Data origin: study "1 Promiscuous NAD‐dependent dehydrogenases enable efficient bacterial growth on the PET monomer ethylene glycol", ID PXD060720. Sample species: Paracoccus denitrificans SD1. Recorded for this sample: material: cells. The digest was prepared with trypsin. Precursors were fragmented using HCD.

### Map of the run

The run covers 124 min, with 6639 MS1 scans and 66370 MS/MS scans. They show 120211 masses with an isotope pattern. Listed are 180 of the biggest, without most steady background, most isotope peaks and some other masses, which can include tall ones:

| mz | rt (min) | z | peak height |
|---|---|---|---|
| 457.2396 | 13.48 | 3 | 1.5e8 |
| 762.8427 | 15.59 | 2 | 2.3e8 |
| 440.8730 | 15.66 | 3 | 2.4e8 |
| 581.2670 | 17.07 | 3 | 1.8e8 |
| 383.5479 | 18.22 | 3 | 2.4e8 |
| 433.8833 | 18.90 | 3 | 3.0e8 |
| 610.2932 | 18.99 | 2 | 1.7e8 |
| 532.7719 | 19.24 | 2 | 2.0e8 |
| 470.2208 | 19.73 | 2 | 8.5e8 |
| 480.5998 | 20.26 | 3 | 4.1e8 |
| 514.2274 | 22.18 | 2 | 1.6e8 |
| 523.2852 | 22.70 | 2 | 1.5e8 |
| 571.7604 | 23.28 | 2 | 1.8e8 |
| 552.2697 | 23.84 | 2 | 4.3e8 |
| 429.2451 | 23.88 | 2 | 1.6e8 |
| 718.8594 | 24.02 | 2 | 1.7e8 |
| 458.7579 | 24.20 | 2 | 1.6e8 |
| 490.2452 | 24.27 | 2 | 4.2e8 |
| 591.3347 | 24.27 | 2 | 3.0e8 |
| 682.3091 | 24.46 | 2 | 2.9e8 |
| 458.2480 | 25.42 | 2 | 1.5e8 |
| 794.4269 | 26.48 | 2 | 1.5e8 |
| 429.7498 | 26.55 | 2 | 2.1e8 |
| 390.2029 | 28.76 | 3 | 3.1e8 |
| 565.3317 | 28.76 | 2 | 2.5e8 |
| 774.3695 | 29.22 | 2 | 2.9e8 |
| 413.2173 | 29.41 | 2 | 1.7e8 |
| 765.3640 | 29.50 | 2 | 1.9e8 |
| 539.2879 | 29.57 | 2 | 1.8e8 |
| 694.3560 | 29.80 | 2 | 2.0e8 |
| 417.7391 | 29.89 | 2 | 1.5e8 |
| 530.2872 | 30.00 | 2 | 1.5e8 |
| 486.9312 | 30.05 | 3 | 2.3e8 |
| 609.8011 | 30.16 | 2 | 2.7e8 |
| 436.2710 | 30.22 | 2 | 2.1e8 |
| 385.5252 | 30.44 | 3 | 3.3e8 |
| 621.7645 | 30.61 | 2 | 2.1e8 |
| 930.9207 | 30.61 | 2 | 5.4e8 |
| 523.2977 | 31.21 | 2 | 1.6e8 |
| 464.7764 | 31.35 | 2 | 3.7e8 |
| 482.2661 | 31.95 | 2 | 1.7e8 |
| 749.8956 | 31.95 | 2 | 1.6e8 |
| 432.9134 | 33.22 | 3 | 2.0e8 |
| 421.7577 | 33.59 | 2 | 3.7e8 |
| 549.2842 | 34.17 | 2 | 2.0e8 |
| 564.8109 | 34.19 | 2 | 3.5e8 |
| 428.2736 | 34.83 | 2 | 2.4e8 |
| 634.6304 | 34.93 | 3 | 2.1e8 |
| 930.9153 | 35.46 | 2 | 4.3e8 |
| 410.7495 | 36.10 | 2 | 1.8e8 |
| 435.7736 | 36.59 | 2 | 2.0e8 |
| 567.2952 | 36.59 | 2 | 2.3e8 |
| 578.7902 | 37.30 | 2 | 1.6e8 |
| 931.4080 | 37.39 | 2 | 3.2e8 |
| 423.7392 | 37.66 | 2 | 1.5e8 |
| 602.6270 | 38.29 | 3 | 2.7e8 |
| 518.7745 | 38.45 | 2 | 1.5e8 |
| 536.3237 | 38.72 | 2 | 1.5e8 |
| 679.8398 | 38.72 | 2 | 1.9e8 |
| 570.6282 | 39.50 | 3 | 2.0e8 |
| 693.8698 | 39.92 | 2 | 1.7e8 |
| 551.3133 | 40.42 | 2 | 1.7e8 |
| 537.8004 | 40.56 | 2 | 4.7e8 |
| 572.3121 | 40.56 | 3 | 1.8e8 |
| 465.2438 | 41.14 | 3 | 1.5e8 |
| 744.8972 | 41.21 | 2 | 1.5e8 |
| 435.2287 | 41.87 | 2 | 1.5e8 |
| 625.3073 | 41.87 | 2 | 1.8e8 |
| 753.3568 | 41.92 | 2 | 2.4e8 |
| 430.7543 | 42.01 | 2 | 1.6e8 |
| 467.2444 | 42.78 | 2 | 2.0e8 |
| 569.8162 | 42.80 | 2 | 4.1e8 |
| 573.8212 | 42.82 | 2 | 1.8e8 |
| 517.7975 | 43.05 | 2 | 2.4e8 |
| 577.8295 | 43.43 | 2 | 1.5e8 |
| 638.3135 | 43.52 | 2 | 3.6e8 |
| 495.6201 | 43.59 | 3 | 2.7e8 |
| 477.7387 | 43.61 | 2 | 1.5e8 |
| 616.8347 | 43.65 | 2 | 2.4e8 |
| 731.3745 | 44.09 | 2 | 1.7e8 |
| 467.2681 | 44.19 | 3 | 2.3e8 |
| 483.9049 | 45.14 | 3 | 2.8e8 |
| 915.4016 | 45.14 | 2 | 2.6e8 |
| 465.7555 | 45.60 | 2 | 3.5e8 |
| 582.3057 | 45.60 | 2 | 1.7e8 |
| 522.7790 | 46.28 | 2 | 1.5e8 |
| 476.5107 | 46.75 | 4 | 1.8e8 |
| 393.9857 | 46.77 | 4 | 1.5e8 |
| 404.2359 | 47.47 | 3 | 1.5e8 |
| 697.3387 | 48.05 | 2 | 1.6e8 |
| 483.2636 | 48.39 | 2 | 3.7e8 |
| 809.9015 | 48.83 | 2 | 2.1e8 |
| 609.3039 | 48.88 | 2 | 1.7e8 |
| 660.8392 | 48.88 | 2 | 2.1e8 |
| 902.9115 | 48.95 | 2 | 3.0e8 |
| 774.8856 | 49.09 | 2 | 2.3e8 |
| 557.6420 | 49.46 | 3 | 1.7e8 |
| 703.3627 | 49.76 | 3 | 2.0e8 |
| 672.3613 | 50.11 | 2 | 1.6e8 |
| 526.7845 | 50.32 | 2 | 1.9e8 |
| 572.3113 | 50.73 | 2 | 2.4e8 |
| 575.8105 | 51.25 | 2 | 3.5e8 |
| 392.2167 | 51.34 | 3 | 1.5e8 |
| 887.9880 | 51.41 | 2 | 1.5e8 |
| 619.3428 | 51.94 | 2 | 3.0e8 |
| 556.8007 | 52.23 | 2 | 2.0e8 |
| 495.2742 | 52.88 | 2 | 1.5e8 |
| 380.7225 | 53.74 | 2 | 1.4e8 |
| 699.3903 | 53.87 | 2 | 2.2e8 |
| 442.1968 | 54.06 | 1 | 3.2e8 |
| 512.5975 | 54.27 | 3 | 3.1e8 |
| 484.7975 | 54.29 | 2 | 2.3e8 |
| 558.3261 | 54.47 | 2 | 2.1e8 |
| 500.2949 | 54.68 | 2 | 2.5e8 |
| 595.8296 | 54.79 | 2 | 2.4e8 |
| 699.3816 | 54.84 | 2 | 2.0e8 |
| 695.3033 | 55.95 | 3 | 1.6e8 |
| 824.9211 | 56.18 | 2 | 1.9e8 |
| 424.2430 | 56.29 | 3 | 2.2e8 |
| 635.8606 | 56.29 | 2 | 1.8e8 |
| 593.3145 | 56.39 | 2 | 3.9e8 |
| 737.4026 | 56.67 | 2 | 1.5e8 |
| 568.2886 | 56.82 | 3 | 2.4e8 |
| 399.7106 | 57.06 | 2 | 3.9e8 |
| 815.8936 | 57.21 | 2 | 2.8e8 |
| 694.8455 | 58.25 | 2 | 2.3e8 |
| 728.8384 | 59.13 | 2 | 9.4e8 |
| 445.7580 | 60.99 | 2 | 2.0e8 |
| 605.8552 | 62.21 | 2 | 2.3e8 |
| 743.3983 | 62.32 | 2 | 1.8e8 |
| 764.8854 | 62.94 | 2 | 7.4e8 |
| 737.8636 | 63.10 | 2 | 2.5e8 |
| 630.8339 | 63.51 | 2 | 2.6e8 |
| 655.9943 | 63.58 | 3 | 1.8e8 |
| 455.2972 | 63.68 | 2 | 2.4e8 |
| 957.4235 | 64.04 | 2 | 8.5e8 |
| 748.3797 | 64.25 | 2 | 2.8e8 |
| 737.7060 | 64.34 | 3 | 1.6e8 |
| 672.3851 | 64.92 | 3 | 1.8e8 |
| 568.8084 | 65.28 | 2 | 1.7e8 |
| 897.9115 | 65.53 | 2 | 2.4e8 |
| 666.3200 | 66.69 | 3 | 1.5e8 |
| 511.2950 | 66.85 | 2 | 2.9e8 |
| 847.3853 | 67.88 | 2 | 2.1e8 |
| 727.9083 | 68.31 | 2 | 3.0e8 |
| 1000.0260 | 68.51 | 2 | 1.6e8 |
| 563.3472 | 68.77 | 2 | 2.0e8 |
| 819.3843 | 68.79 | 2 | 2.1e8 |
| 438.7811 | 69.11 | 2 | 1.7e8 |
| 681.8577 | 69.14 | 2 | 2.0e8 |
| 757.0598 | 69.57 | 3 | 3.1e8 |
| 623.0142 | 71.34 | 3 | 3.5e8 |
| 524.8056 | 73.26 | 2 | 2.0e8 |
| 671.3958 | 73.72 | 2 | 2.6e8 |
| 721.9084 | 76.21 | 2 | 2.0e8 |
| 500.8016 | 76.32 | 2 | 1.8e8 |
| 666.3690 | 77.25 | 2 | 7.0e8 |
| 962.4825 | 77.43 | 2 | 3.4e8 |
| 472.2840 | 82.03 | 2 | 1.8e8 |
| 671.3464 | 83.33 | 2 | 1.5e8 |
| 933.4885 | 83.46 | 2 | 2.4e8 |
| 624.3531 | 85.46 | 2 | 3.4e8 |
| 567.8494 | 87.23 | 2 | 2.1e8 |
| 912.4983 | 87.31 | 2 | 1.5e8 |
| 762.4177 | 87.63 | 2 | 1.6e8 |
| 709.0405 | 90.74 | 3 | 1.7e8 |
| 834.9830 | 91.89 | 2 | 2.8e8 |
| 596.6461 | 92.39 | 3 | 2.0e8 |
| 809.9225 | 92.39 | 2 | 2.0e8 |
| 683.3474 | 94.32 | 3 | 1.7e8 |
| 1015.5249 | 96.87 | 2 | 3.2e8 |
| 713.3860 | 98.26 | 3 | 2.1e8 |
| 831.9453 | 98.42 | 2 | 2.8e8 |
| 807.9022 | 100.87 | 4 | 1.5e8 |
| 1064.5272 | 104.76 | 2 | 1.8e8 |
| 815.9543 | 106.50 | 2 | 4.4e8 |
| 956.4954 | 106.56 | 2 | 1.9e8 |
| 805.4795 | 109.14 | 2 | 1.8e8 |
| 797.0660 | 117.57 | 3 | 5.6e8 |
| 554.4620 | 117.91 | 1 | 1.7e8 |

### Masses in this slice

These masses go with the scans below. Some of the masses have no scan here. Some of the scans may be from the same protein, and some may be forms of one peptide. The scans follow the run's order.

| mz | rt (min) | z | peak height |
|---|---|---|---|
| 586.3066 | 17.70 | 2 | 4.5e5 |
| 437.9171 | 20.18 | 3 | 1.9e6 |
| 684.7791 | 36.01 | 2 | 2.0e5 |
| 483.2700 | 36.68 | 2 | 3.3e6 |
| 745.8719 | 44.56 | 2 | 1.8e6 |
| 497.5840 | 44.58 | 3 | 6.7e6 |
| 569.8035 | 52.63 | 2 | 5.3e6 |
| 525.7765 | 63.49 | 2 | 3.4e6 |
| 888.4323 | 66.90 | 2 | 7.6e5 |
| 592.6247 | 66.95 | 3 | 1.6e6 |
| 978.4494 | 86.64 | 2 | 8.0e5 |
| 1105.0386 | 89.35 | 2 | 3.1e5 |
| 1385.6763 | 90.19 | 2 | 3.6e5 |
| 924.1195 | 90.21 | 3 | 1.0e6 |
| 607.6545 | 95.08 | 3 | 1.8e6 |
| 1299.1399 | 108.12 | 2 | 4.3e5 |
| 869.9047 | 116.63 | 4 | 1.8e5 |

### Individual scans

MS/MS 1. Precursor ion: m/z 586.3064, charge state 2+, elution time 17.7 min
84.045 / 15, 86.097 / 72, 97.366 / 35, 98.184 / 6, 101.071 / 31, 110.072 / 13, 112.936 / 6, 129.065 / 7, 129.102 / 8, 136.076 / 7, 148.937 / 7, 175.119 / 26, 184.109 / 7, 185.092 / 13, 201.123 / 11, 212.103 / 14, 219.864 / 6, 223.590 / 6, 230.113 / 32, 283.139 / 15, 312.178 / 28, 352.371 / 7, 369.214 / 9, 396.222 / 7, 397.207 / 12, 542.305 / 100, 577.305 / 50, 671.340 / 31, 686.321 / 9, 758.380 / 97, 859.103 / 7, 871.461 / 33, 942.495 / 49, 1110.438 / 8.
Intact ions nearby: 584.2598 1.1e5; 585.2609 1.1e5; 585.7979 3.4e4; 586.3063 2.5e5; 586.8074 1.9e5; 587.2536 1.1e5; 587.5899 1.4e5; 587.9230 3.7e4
Assigned peaks:
- 84.045: immonium E-H2O
- 86.097: immonium L/I
- 101.071: a1
- 175.119: y1
- 201.123: internal LS
- 212.103: b2-H2O
- 230.113: b2
- 283.139: b3-H2O
- 396.222: b4-H2O
- 397.207: b4-NH3
- 542.305: y5
- 577.305: precursor-H2O^2+
- 671.340: y6
- 758.380: y7
- 871.461: y8
- 942.495: y9
Proposed peptides:
  QTALSEPAQAR - almost certain
Protein: histidine kinase (Pden_1788, A1B2Z1)

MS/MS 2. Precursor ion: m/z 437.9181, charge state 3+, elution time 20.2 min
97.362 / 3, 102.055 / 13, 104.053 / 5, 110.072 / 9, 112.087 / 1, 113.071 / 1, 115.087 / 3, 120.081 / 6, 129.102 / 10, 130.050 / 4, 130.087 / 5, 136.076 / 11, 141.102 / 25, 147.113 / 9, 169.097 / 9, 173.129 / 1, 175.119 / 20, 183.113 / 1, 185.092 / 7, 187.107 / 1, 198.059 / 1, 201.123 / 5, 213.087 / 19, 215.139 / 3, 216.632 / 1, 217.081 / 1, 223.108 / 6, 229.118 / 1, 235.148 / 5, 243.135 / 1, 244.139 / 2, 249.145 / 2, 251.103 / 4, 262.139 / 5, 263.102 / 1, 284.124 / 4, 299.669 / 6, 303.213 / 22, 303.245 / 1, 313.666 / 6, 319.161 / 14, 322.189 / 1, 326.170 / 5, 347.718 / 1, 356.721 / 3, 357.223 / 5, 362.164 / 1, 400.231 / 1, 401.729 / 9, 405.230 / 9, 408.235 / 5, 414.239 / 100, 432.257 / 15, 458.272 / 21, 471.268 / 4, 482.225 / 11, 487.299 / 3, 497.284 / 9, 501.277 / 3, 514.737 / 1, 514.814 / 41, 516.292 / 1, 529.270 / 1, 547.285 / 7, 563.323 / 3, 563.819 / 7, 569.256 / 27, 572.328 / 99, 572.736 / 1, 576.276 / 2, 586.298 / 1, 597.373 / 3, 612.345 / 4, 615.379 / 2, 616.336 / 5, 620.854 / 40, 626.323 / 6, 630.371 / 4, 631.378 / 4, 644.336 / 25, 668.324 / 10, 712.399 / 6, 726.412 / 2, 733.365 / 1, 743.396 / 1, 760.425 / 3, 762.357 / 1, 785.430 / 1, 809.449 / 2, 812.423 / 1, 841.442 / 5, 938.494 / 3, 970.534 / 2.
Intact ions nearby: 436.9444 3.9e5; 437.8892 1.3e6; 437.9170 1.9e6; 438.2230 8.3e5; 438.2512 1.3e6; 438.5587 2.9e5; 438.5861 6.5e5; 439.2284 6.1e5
Assigned peaks: none
Proposed peptides: no confident match

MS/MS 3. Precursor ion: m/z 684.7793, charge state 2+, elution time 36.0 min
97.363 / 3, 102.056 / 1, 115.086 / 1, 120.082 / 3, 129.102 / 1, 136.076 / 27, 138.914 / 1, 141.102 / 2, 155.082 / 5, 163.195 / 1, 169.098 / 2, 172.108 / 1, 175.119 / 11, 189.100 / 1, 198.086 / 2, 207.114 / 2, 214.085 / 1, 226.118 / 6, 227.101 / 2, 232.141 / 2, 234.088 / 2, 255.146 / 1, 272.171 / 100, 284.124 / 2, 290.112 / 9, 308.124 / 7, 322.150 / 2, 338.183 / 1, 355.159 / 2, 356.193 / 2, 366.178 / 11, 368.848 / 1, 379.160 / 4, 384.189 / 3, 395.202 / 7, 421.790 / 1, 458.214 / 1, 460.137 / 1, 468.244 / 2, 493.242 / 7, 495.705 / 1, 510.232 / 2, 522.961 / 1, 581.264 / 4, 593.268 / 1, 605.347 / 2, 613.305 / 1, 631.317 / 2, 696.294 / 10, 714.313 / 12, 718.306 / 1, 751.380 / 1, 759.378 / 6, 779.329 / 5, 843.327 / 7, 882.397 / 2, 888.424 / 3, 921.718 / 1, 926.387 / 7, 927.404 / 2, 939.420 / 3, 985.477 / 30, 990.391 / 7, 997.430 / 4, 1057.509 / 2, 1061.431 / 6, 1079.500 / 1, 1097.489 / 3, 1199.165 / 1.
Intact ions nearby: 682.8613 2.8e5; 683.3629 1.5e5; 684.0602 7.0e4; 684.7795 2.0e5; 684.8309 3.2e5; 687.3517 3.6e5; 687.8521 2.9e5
Assigned peaks: none
Proposed peptides: no reliable match
Several fragments fit a peptide of similar m/z: GTGPAPEGAIMDPR, 2+, precursor 684.83. Ions: y1 175.119, y2 272.171, b5 384.189, y7 759.378, y8 888.424, y9 985.477, b12 1097.489

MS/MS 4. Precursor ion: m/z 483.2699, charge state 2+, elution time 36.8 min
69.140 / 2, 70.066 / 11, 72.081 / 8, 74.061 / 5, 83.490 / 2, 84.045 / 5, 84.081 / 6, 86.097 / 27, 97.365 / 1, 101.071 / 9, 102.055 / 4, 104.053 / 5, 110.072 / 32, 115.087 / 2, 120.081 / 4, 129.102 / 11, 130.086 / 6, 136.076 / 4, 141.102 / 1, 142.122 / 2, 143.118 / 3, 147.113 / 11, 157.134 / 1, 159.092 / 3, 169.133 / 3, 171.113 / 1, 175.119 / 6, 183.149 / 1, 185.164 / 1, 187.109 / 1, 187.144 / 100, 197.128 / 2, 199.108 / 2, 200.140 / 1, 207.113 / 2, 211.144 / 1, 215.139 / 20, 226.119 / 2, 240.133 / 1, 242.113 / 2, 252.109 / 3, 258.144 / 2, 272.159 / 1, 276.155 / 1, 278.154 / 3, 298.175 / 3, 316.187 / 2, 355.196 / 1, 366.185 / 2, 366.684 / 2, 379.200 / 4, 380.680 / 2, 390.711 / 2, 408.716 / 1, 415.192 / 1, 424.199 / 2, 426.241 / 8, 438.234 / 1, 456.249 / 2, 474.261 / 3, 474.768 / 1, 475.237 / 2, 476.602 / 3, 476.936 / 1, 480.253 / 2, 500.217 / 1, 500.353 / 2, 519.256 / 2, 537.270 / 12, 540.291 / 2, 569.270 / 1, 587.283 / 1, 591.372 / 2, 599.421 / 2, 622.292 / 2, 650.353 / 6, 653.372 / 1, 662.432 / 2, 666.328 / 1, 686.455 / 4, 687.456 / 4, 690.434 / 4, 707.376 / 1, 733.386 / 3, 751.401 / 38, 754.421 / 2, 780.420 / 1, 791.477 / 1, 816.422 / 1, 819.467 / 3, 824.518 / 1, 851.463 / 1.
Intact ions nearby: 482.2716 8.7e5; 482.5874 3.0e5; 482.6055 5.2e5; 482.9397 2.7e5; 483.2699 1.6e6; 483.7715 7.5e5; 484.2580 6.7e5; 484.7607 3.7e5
Assigned peaks:
- 74.061: a1
- 84.081: immonium K-NH3
- 86.097: immonium L/I
- 104.053: immonium M
- 129.102: y1-H2O
- 130.086: y1-NH3
- 143.118: internal LG-CO
- 147.113: y1
- 171.113: internal LG
- 187.144: a2
- 197.128: b2-H2O
- 215.139: b2
- 272.159: internal TLG
- 278.154: y2
- 298.175: b3-H2O
- 316.187: b3
- 379.200: y3
- 474.261: precursor-H2O^2+
- 480.253: y4
- 519.256: y5-H2O
- 537.270: y5
- 650.353: y6
- 733.386: y7-H2O
- 751.401: y7
Proposed peptides:
  TITLGTTMK - almost certain
Protein: TonB-dependent receptor (Pden_2610, A1B5A3)

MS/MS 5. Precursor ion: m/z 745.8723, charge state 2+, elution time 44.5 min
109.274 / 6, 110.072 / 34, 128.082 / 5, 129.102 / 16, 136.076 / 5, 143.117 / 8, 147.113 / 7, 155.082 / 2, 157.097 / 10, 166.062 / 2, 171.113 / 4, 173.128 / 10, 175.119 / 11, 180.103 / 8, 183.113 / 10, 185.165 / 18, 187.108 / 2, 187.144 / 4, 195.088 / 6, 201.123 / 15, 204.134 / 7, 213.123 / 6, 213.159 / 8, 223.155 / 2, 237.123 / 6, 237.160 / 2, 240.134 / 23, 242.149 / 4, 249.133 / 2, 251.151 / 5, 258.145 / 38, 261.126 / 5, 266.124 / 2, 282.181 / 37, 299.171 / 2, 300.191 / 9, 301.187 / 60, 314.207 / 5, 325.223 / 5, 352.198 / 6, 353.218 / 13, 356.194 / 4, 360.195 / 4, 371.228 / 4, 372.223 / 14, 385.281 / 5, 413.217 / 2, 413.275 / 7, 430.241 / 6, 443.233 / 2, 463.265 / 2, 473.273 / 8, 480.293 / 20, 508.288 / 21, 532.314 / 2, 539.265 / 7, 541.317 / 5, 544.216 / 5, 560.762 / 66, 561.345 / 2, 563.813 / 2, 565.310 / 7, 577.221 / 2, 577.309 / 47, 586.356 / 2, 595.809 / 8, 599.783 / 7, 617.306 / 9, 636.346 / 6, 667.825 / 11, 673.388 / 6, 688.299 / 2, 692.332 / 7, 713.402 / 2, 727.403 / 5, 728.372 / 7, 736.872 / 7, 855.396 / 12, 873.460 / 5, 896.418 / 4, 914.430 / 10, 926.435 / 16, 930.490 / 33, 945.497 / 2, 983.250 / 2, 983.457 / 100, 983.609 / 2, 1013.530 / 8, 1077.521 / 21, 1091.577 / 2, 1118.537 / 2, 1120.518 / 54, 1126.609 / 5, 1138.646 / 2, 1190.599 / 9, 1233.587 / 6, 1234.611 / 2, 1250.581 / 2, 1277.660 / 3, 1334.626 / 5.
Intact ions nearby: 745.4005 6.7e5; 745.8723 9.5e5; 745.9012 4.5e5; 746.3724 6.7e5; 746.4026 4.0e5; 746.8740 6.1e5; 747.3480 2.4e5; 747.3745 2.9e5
Assigned peaks:
- 110.072: immonium H
- 129.102: a2
- 136.076: immonium Y
- 155.082: internal GP
- 157.097: b2
- 175.119: y1
- 195.088: internal HG
- 223.155: internal LH-CO
- 240.134: b3-H2O
- 251.151: internal LH
- 258.145: b3
- 266.124: internal HGA
- 314.207: internal VTL
- 352.198: internal TLH
- 353.218: b4-H2O
- 356.194: y3-NH3
- 371.228: b4
- 413.217: y4-NH3
- 430.241: y4
- 480.293: a5
- 508.288: b5
- 560.762: y10^2+
- 565.310: b6
- 577.309: y5
- 617.306: y11^2+
- 636.346: b7
- 667.825: y12^2+
- 692.332: y6
- 736.872: precursor-H2O^2+
- 855.396: y7
- 896.418: b9-H2O
- 914.430: b9
- 926.435: y8
- 983.457: y9
- 1120.518: y10
Proposed peptides:
  GVTLHGAYDFGPTR - almost certain
Protein: TonB-dependent receptor (Pden_2610, A1B5A3)
Probable co-eluting peptide: VTVIM(+15.99)GEASLTAPGK, 2+, precursor 745.40. Ions: y1 147.113, b2 201.123, y2 204.134, b3 300.191, y3 301.187, y4 372.223, b4 413.275, y5 473.273, y6 586.356, y7 673.388, y10 930.490, y11 1077.521

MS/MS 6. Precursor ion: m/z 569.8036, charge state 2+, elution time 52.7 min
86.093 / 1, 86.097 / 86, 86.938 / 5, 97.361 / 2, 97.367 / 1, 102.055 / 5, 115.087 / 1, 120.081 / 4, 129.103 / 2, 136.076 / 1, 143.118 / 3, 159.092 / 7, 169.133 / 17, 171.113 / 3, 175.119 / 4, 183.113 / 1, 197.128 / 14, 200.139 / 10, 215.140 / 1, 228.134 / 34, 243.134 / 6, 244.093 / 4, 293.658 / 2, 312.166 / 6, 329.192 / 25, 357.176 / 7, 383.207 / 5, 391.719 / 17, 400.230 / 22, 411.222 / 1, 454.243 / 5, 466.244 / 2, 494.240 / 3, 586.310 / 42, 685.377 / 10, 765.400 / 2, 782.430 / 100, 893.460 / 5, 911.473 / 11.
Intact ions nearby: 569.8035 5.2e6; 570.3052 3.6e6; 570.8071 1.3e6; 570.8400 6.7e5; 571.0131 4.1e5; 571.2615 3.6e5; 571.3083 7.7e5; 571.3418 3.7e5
Assigned peaks:
- 86.097: immonium L/I
- 102.055: immonium E
- 143.118: internal GI-CO
- 159.092: immonium W
- 169.133: internal PV-CO
- 171.113: internal GI
- 175.119: y1
- 197.128: internal PV
- 200.139: a3
- 215.140: internal IE-CO
- 228.134: b3
- 243.134: internal IE
- 293.658: y5^2+
- 312.166: y3-NH3
- 329.192: y3
- 357.176: b4
- 383.207: y4-NH3
- 391.719: y7^2+
- 400.230: y4
- 454.243: internal PVWA
- 586.310: y5
- 685.377: y6
- 765.400: y7-NH3
- 782.430: y7
- 893.460: y8-H2O
- 911.473: y8
Proposed peptides:
  GGIEPVWAPGR - almost certain
Protein: TonB-dependent receptor (Pden_2610, A1B5A3)

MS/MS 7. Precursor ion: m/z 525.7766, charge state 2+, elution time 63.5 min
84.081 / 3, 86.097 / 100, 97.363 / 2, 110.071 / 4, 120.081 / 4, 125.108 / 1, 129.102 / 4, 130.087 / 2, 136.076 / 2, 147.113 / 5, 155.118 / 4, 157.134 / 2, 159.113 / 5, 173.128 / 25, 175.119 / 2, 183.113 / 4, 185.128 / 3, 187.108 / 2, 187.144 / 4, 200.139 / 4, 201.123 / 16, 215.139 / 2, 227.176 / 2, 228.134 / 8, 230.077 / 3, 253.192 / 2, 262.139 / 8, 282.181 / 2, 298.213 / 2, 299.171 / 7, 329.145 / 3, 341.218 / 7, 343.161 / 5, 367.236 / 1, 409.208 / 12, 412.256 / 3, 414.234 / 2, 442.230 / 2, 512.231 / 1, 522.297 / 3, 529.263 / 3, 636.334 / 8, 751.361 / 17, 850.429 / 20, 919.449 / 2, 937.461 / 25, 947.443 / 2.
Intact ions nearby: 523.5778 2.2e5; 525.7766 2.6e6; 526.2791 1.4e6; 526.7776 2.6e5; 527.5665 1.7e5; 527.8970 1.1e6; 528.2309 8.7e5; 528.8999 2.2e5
Assigned peaks:
- 84.081: immonium K-NH3
- 86.097: immonium L/I
- 120.081: immonium F
- 129.102: y1-H2O
- 130.087: y1-NH3
- 147.113: y1
- 159.113: internal SV-CO
- 173.128: a2
- 183.113: b2-H2O
- 187.108: internal SV
- 200.139: internal NL-CO
- 201.123: b2
- 228.134: internal NL
- 230.077: internal DN
- 262.139: y2
- 282.181: b3-H2O
- 329.145: internal VDN
- 343.161: internal DNL
- 409.208: y3
- 442.230: internal VDNL
- 512.231: b5-NH3
- 522.297: y4
- 529.263: b5
- 636.334: y5
- 751.361: y6
- 850.429: y7
- 919.449: y8-H2O
- 937.461: y8
Proposed peptides:
  LSVDNLFDK - almost certain
Protein: TonB-dependent receptor (Pden_2610, A1B5A3)

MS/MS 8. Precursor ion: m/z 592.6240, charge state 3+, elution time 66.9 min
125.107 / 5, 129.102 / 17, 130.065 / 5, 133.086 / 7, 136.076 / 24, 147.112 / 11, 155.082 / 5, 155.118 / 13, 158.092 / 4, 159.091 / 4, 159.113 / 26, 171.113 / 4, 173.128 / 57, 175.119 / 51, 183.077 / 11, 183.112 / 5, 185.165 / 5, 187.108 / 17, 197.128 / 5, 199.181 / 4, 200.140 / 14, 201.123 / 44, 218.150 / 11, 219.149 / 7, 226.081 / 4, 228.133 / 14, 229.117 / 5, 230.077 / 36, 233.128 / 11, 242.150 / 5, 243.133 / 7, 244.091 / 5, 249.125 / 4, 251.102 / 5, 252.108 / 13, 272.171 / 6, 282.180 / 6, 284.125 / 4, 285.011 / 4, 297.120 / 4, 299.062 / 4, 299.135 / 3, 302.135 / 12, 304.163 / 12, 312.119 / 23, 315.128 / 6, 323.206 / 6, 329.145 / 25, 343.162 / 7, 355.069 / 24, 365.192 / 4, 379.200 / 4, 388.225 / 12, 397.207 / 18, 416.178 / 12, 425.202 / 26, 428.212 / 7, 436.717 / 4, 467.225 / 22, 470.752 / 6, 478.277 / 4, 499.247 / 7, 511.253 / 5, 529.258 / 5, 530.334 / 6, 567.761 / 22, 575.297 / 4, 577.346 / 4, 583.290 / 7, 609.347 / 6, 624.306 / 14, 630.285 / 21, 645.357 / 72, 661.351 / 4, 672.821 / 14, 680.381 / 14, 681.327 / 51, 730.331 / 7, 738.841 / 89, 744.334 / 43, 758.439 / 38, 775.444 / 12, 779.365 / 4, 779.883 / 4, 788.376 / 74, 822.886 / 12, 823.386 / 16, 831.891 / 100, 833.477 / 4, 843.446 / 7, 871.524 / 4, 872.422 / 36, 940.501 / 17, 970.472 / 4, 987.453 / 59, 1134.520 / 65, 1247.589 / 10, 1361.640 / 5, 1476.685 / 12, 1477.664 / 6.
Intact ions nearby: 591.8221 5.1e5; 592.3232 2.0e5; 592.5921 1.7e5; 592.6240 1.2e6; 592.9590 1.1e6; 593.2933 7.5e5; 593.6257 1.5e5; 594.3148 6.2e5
Against scan 7, this peptide measures about 725.31 Da heavier. Shared peaks include scan 7's b2 and b5. Shifted by that mass: scan 7's y1 to 872.422 (y6 here), y2 to 987.453 (y7 here), y3 to 1134.520 (y8 here), y5 to 1361.640 (y10 here), y6 to 1476.685 (y11 here).
Assigned peaks:
- 136.076: immonium Y
- 158.092: y1-NH3
- 159.113: internal SV-CO
- 173.128: a2
- 175.119: y1
- 183.112: b2-H2O
- 187.108: internal SV
- 200.140: internal NL-CO
- 201.123: b2
- 228.133: internal NL
- 230.077: internal DN
- 282.180: b3-H2O
- 284.125: internal SVD-H2O
- 302.135: internal SVD
- 304.163: y2
- 329.145: internal VDN
- 343.162: internal DNL
- 397.207: b4-H2O
- 416.178: internal SVDN
- 436.717: y6^2+
- 467.225: y3
- 511.253: b5-H2O
- 529.258: b5
- 567.761: y8^2+
- 624.306: y9^2+
- 630.285: y4
- 672.821: y10-NH3^2+
- 681.327: y10^2+
- 730.331: y11-NH3^2+
- 738.841: y11^2+
- 744.334: y5
- 779.365: y12-H2O^2+
- 788.376: y12^2+
- 822.886: y13-H2O^2+
- 823.386: y13-NH3^2+
- 831.891: y13^2+
- 872.422: y6
- 987.453: y7
- 1134.520: y8
- 1361.640: y10
- 1476.685: y11
Proposed peptides:
  LSVDNLFDKNYYER - almost certain
Protein: TonB-dependent receptor (Pden_2610, A1B5A3)

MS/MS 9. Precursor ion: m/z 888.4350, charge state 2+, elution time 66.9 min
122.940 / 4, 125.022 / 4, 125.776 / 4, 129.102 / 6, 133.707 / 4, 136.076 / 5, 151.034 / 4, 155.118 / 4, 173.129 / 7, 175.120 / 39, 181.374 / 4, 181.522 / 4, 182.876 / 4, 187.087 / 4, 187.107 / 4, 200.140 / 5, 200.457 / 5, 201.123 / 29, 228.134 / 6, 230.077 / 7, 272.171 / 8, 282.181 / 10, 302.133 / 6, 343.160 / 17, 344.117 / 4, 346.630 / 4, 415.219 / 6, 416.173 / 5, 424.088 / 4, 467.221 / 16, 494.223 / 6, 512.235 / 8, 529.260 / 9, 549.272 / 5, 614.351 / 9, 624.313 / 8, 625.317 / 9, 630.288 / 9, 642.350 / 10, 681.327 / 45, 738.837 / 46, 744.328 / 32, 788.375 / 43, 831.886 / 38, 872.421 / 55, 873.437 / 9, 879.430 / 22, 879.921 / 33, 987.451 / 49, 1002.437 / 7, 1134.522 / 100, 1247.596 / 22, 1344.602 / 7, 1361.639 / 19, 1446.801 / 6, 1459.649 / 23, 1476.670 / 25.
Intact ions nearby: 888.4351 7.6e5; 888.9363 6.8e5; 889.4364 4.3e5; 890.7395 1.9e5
Same neutral mass as scan 8, at another charge and at about the same time. The peaks in common include that scan's y8, y9^2+, y10, y10^2+, y11, y11^2+, y12^2+ and y13^2+.
Assigned peaks:
- 136.076: immonium Y
- 173.129: a2
- 175.120: y1
- 187.107: internal SV
- 200.140: internal NL-CO
- 201.123: b2
- 228.134: internal NL
- 230.077: internal DN
- 282.181: b3-H2O
- 302.133: internal SVD
- 343.160: internal DNL
- 415.219: b4
- 467.221: y3
- 494.223: y7^2+
- 512.235: b5-NH3
- 529.260: b5
- 614.351: a6
- 624.313: y9^2+
- 625.317: b6-NH3
- 630.288: y4
- 642.350: b6
- 681.327: y10^2+
- 738.837: y11^2+
- 744.328: y5
- 788.375: y12^2+
- 831.886: y13^2+
- 872.421: y6
- 879.430: precursor-H2O^2+
- 879.921: precursor-NH3^2+
- 987.451: y7
- 1134.522: y8
- 1247.596: y9
- 1344.602: y10-NH3
- 1361.639: y10
- 1459.649: y11-NH3
- 1476.670: y11
Proposed peptides:
  LSVDNLFDKNYYER - almost certain
Protein: TonB-dependent receptor (Pden_2610, A1B5A3)

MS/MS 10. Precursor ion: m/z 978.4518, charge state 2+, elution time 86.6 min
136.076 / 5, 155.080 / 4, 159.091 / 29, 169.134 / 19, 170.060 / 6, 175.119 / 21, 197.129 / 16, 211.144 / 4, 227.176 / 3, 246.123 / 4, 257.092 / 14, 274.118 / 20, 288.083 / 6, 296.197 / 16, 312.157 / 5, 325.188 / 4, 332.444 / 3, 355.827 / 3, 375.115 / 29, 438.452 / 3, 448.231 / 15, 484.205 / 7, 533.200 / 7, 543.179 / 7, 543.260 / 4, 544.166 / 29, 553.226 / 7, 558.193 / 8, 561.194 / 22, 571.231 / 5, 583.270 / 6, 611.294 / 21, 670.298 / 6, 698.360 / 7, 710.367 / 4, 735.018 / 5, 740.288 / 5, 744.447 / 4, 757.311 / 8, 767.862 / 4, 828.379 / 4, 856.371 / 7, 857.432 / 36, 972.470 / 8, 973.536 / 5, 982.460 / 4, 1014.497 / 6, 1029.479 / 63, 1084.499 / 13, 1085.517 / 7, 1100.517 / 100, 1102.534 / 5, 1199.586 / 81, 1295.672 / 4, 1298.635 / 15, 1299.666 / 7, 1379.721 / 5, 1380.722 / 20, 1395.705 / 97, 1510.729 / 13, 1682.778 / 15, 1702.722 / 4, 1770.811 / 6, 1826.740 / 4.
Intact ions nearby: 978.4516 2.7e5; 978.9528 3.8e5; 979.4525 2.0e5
Assigned peaks: none
Proposed peptides: unidentified

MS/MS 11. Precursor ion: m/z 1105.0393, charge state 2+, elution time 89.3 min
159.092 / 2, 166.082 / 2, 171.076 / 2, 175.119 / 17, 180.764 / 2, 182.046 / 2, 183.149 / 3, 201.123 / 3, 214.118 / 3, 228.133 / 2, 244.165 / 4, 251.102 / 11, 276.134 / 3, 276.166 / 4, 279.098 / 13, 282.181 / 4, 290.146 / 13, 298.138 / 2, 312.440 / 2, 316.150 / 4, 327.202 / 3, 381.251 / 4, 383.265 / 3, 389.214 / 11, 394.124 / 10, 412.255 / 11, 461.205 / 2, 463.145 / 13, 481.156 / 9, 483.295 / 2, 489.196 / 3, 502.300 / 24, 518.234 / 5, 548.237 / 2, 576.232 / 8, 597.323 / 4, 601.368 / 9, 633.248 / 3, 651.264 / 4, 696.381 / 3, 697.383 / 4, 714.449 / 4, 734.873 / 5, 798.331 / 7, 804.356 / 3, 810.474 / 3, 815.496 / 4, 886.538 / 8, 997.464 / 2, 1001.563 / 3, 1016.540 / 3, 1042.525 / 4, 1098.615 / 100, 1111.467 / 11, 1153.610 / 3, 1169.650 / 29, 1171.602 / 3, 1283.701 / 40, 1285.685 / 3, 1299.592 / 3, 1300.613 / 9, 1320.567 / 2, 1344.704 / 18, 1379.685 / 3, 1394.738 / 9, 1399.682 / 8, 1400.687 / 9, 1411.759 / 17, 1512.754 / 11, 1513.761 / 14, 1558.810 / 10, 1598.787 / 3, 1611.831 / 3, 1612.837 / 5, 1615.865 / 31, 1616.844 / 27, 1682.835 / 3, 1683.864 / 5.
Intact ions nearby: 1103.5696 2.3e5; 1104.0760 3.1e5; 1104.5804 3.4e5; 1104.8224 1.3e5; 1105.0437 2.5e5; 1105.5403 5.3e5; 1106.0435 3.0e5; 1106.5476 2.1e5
Assigned peaks:
- 175.119: y1
- 201.123: internal SL
- 251.102: a2
- 276.134: internal FQ
- 279.098: b2
- 290.146: y2
- 298.138: internal DSL-H2O
- 316.150: internal DSL
- 389.214: y3
- 394.124: b3
- 463.145: b4-H2O
- 481.156: b4
- 502.300: y4
- 576.232: b5-H2O
- 597.323: internal PDATLV
- 601.368: y5
- 633.248: b6-H2O
- 651.264: b6
- 697.383: y13-H2O^2+
- 714.449: y6
- 798.331: b7
- 815.496: y7
- 886.538: y8
- 1001.563: y9
- 1098.615: y10
- 1111.467: b10
- 1169.650: y11
- 1283.701: y12
- 1394.738: y13-NH3
- 1411.759: y13
- 1558.810: y14
Proposed peptides:
  DYDSLGFQNAPDATLVLVDR - almost certain
Protein: Putative PAS/PAC sensor protein (Pden_4682, A1BB49)

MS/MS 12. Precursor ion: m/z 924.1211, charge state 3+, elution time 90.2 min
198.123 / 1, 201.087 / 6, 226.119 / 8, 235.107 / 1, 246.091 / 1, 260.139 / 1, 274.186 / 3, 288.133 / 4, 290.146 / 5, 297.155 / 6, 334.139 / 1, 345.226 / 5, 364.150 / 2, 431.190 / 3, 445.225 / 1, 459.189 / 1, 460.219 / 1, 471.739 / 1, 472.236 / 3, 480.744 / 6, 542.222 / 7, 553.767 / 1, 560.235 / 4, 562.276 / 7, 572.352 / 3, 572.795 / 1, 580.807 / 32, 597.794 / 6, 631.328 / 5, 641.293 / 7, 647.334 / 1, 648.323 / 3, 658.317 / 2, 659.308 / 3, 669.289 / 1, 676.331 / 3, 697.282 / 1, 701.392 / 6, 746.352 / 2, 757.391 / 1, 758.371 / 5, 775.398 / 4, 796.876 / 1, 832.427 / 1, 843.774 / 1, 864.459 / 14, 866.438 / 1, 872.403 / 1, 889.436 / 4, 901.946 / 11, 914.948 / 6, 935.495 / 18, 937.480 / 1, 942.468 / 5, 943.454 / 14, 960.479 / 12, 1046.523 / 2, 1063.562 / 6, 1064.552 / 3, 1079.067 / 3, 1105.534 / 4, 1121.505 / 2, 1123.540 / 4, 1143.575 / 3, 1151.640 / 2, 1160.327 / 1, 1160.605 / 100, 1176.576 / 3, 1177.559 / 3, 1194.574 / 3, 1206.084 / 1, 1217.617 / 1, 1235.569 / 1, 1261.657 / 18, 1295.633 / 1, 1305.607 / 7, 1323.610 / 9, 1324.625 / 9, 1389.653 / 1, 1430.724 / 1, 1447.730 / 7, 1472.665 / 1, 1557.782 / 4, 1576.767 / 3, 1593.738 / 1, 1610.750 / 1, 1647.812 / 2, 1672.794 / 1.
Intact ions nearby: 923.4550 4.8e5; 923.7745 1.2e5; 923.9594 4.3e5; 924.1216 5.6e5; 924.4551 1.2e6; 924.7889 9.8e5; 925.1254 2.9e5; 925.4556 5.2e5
Assigned peaks:
- 198.123: a2
- 201.087: internal AE
- 226.119: b2
- 235.107: internal AY
- 260.139: internal WT-CO
- 274.186: y2
- 288.133: internal WT
- 297.155: internal PQA
- 345.226: y3
- 364.150: internal YAE
- 459.189: b4-NH3
- 460.219: internal PQAY
- 560.235: b5-NH3
- 572.352: y5
- 580.807: y10^2+
- 631.328: y11^2+
- 658.317: b6-H2O
- 659.308: b6-NH3
- 676.331: b6
- 701.392: y6
- 757.391: b7-H2O
- 758.371: b7-NH3
- 775.398: b7
- 864.459: y7
- 889.436: b8
- 935.495: y8
- 942.468: b9-H2O
- 943.454: b9-NH3
- 960.479: b9
- 1046.523: y9-NH3
- 1063.562: y9
- 1105.534: b10-H2O
- 1123.540: b10
- 1143.575: y10-NH3
- 1160.605: y10
- 1176.576: b11-H2O
- 1177.559: b11-NH3
- 1194.574: b11
- 1261.657: y11
- 1295.633: a12
- 1305.607: b12-H2O
- 1323.610: b12
- 1324.625: b12 isotope
- 1447.730: y12
- 1576.767: y13
- 1593.738: b14-NH3
- 1610.750: b14
- 1647.812: y14
Proposed peptides:
  QPSYTVVNAYAEWTPQAYENLAVR - almost certain
Protein: TonB-dependent receptor (Pden_2610, A1B5A3)

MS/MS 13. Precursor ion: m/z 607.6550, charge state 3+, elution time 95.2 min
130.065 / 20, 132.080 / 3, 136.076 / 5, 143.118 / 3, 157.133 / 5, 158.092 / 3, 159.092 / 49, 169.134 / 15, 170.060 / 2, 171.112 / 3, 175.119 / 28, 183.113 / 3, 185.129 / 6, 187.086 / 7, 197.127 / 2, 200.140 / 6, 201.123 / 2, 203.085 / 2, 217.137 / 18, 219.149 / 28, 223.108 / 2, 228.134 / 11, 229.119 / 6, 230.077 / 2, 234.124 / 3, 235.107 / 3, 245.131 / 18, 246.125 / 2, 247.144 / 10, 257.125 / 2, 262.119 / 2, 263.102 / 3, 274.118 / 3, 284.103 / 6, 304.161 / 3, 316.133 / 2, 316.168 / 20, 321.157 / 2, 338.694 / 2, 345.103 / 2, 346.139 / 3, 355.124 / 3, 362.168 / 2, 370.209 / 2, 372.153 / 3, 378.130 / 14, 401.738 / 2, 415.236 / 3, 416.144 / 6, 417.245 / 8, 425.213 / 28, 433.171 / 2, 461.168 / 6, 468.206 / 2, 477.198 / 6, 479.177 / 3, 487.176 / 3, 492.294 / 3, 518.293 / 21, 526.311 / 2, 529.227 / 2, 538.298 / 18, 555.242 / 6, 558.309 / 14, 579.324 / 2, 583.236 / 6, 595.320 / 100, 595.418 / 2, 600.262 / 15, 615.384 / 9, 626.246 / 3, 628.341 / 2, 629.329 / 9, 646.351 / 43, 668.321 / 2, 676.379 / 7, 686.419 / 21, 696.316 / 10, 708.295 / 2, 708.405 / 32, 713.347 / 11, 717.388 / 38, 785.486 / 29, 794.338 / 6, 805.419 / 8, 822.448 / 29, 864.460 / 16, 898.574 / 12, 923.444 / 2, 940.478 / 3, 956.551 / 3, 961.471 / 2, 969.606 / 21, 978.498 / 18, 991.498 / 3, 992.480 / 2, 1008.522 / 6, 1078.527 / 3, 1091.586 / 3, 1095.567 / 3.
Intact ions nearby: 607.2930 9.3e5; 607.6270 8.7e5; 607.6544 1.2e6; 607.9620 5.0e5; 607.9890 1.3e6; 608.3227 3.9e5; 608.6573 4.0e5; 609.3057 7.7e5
Assigned peaks: none
Proposed peptides: no reliable match
Several fragments fit a peptide of similar m/z: VFDDFTSWNLGLSYR, 3+, precursor 607.29. Ions: y1 175.119, b2 247.144, b3 362.168, y3 425.213, b4 477.198, y4 538.298, y5 595.320, y6 708.405, y7 822.448, y8 1008.522

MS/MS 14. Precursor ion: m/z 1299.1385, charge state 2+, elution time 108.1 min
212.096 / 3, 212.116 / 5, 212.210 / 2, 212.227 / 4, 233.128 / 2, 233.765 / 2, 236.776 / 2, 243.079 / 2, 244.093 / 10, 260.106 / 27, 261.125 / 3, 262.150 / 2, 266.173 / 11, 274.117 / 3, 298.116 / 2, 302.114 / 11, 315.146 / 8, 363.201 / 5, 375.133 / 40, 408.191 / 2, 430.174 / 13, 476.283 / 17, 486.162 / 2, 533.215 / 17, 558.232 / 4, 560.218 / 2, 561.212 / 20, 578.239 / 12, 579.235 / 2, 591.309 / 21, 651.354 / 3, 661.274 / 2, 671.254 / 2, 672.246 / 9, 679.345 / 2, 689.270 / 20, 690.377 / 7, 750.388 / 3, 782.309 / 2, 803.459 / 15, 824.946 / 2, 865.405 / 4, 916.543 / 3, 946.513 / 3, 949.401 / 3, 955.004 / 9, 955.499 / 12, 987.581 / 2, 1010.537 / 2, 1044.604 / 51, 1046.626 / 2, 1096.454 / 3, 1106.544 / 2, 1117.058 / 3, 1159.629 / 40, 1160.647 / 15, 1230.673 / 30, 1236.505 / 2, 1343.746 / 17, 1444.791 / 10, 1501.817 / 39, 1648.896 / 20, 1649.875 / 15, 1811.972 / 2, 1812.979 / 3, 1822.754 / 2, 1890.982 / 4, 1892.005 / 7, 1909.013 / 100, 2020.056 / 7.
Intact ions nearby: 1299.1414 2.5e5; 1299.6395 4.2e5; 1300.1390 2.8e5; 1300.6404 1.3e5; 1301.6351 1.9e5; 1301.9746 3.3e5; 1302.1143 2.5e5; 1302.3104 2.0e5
Assigned peaks: none
Proposed peptides: no reliable match

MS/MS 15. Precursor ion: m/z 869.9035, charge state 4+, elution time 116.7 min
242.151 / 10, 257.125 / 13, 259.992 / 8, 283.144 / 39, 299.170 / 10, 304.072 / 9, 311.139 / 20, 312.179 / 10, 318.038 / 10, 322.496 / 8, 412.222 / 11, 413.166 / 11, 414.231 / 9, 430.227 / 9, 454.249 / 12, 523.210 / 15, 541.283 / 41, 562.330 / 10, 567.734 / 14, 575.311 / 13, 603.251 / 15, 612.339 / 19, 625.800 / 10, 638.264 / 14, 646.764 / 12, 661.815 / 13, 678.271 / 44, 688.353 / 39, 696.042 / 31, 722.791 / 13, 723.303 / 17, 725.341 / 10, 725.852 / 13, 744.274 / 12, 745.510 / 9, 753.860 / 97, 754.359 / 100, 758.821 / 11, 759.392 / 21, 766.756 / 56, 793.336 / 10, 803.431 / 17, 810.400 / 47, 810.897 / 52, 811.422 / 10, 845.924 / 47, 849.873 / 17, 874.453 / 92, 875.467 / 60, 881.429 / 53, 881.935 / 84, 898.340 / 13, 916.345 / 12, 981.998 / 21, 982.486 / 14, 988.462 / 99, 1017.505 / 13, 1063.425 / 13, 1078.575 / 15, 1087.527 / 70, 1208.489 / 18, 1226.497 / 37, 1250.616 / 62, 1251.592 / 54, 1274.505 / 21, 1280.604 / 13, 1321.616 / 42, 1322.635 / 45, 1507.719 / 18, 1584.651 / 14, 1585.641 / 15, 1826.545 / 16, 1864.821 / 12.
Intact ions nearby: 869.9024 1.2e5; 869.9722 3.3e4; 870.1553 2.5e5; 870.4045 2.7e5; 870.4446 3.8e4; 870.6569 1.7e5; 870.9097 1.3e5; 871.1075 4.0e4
Assigned peaks: none
Proposed peptides: no reliable match
Several fragments fit a peptide of similar m/z: FYPGEETNDATFAASLAALGQAYVNDAFSAAHR, 4+, precursor 869.66. Ions: b2 311.139, y2 312.179, y4 454.249, y5 541.283, y6 688.353, b6 723.303, y7 759.392, y9 988.462, y10 1087.527

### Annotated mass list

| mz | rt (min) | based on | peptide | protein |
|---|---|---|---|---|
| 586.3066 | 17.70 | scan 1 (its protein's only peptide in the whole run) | QTALSEPAQAR | histidine kinase (A1B2Z1) (rests on one peptide) |
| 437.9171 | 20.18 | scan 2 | not assigned | - |
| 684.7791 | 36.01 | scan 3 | not assigned | - |
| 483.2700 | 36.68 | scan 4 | TITLGTTMK | TonB-dependent receptor (A1B5A3) |
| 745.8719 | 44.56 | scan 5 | GVTLHGAYDFGPTR | TonB-dependent receptor (A1B5A3) |
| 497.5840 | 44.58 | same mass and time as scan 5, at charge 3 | GVTLHGAYDFGPTR | TonB-dependent receptor (A1B5A3) |
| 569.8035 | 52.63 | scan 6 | GGIEPVWAPGR | TonB-dependent receptor (A1B5A3) |
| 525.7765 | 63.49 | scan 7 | LSVDNLFDK | TonB-dependent receptor (A1B5A3) |
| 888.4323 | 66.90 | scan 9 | LSVDNLFDKNYYER | TonB-dependent receptor (A1B5A3) |
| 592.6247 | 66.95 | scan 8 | LSVDNLFDKNYYER | TonB-dependent receptor (A1B5A3) |
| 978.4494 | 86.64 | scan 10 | not assigned | - |
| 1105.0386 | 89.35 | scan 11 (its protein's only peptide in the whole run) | DYDSLGFQNAPDATLVLVDR | Putative PAS/PAC sensor protein (A1BB49) (rests on one peptide) |
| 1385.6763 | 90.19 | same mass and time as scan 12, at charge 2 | QPSYTVVNAYAEWTPQAYENLAVR | TonB-dependent receptor (A1B5A3) |
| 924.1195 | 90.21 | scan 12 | QPSYTVVNAYAEWTPQAYENLAVR | TonB-dependent receptor (A1B5A3) |
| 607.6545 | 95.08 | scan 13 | not assigned | - |
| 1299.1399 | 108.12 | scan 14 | not assigned | - |
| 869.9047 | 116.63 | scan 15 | not assigned | - |

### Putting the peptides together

- Scans 4, 5, 6, 7, 8, 9 and 12: 6 peptides of TonB-dependent receptor (Pden_2610, A1B5A3). These scans cover residues 515-528, 598-635 and 645-664 of its 665 residues.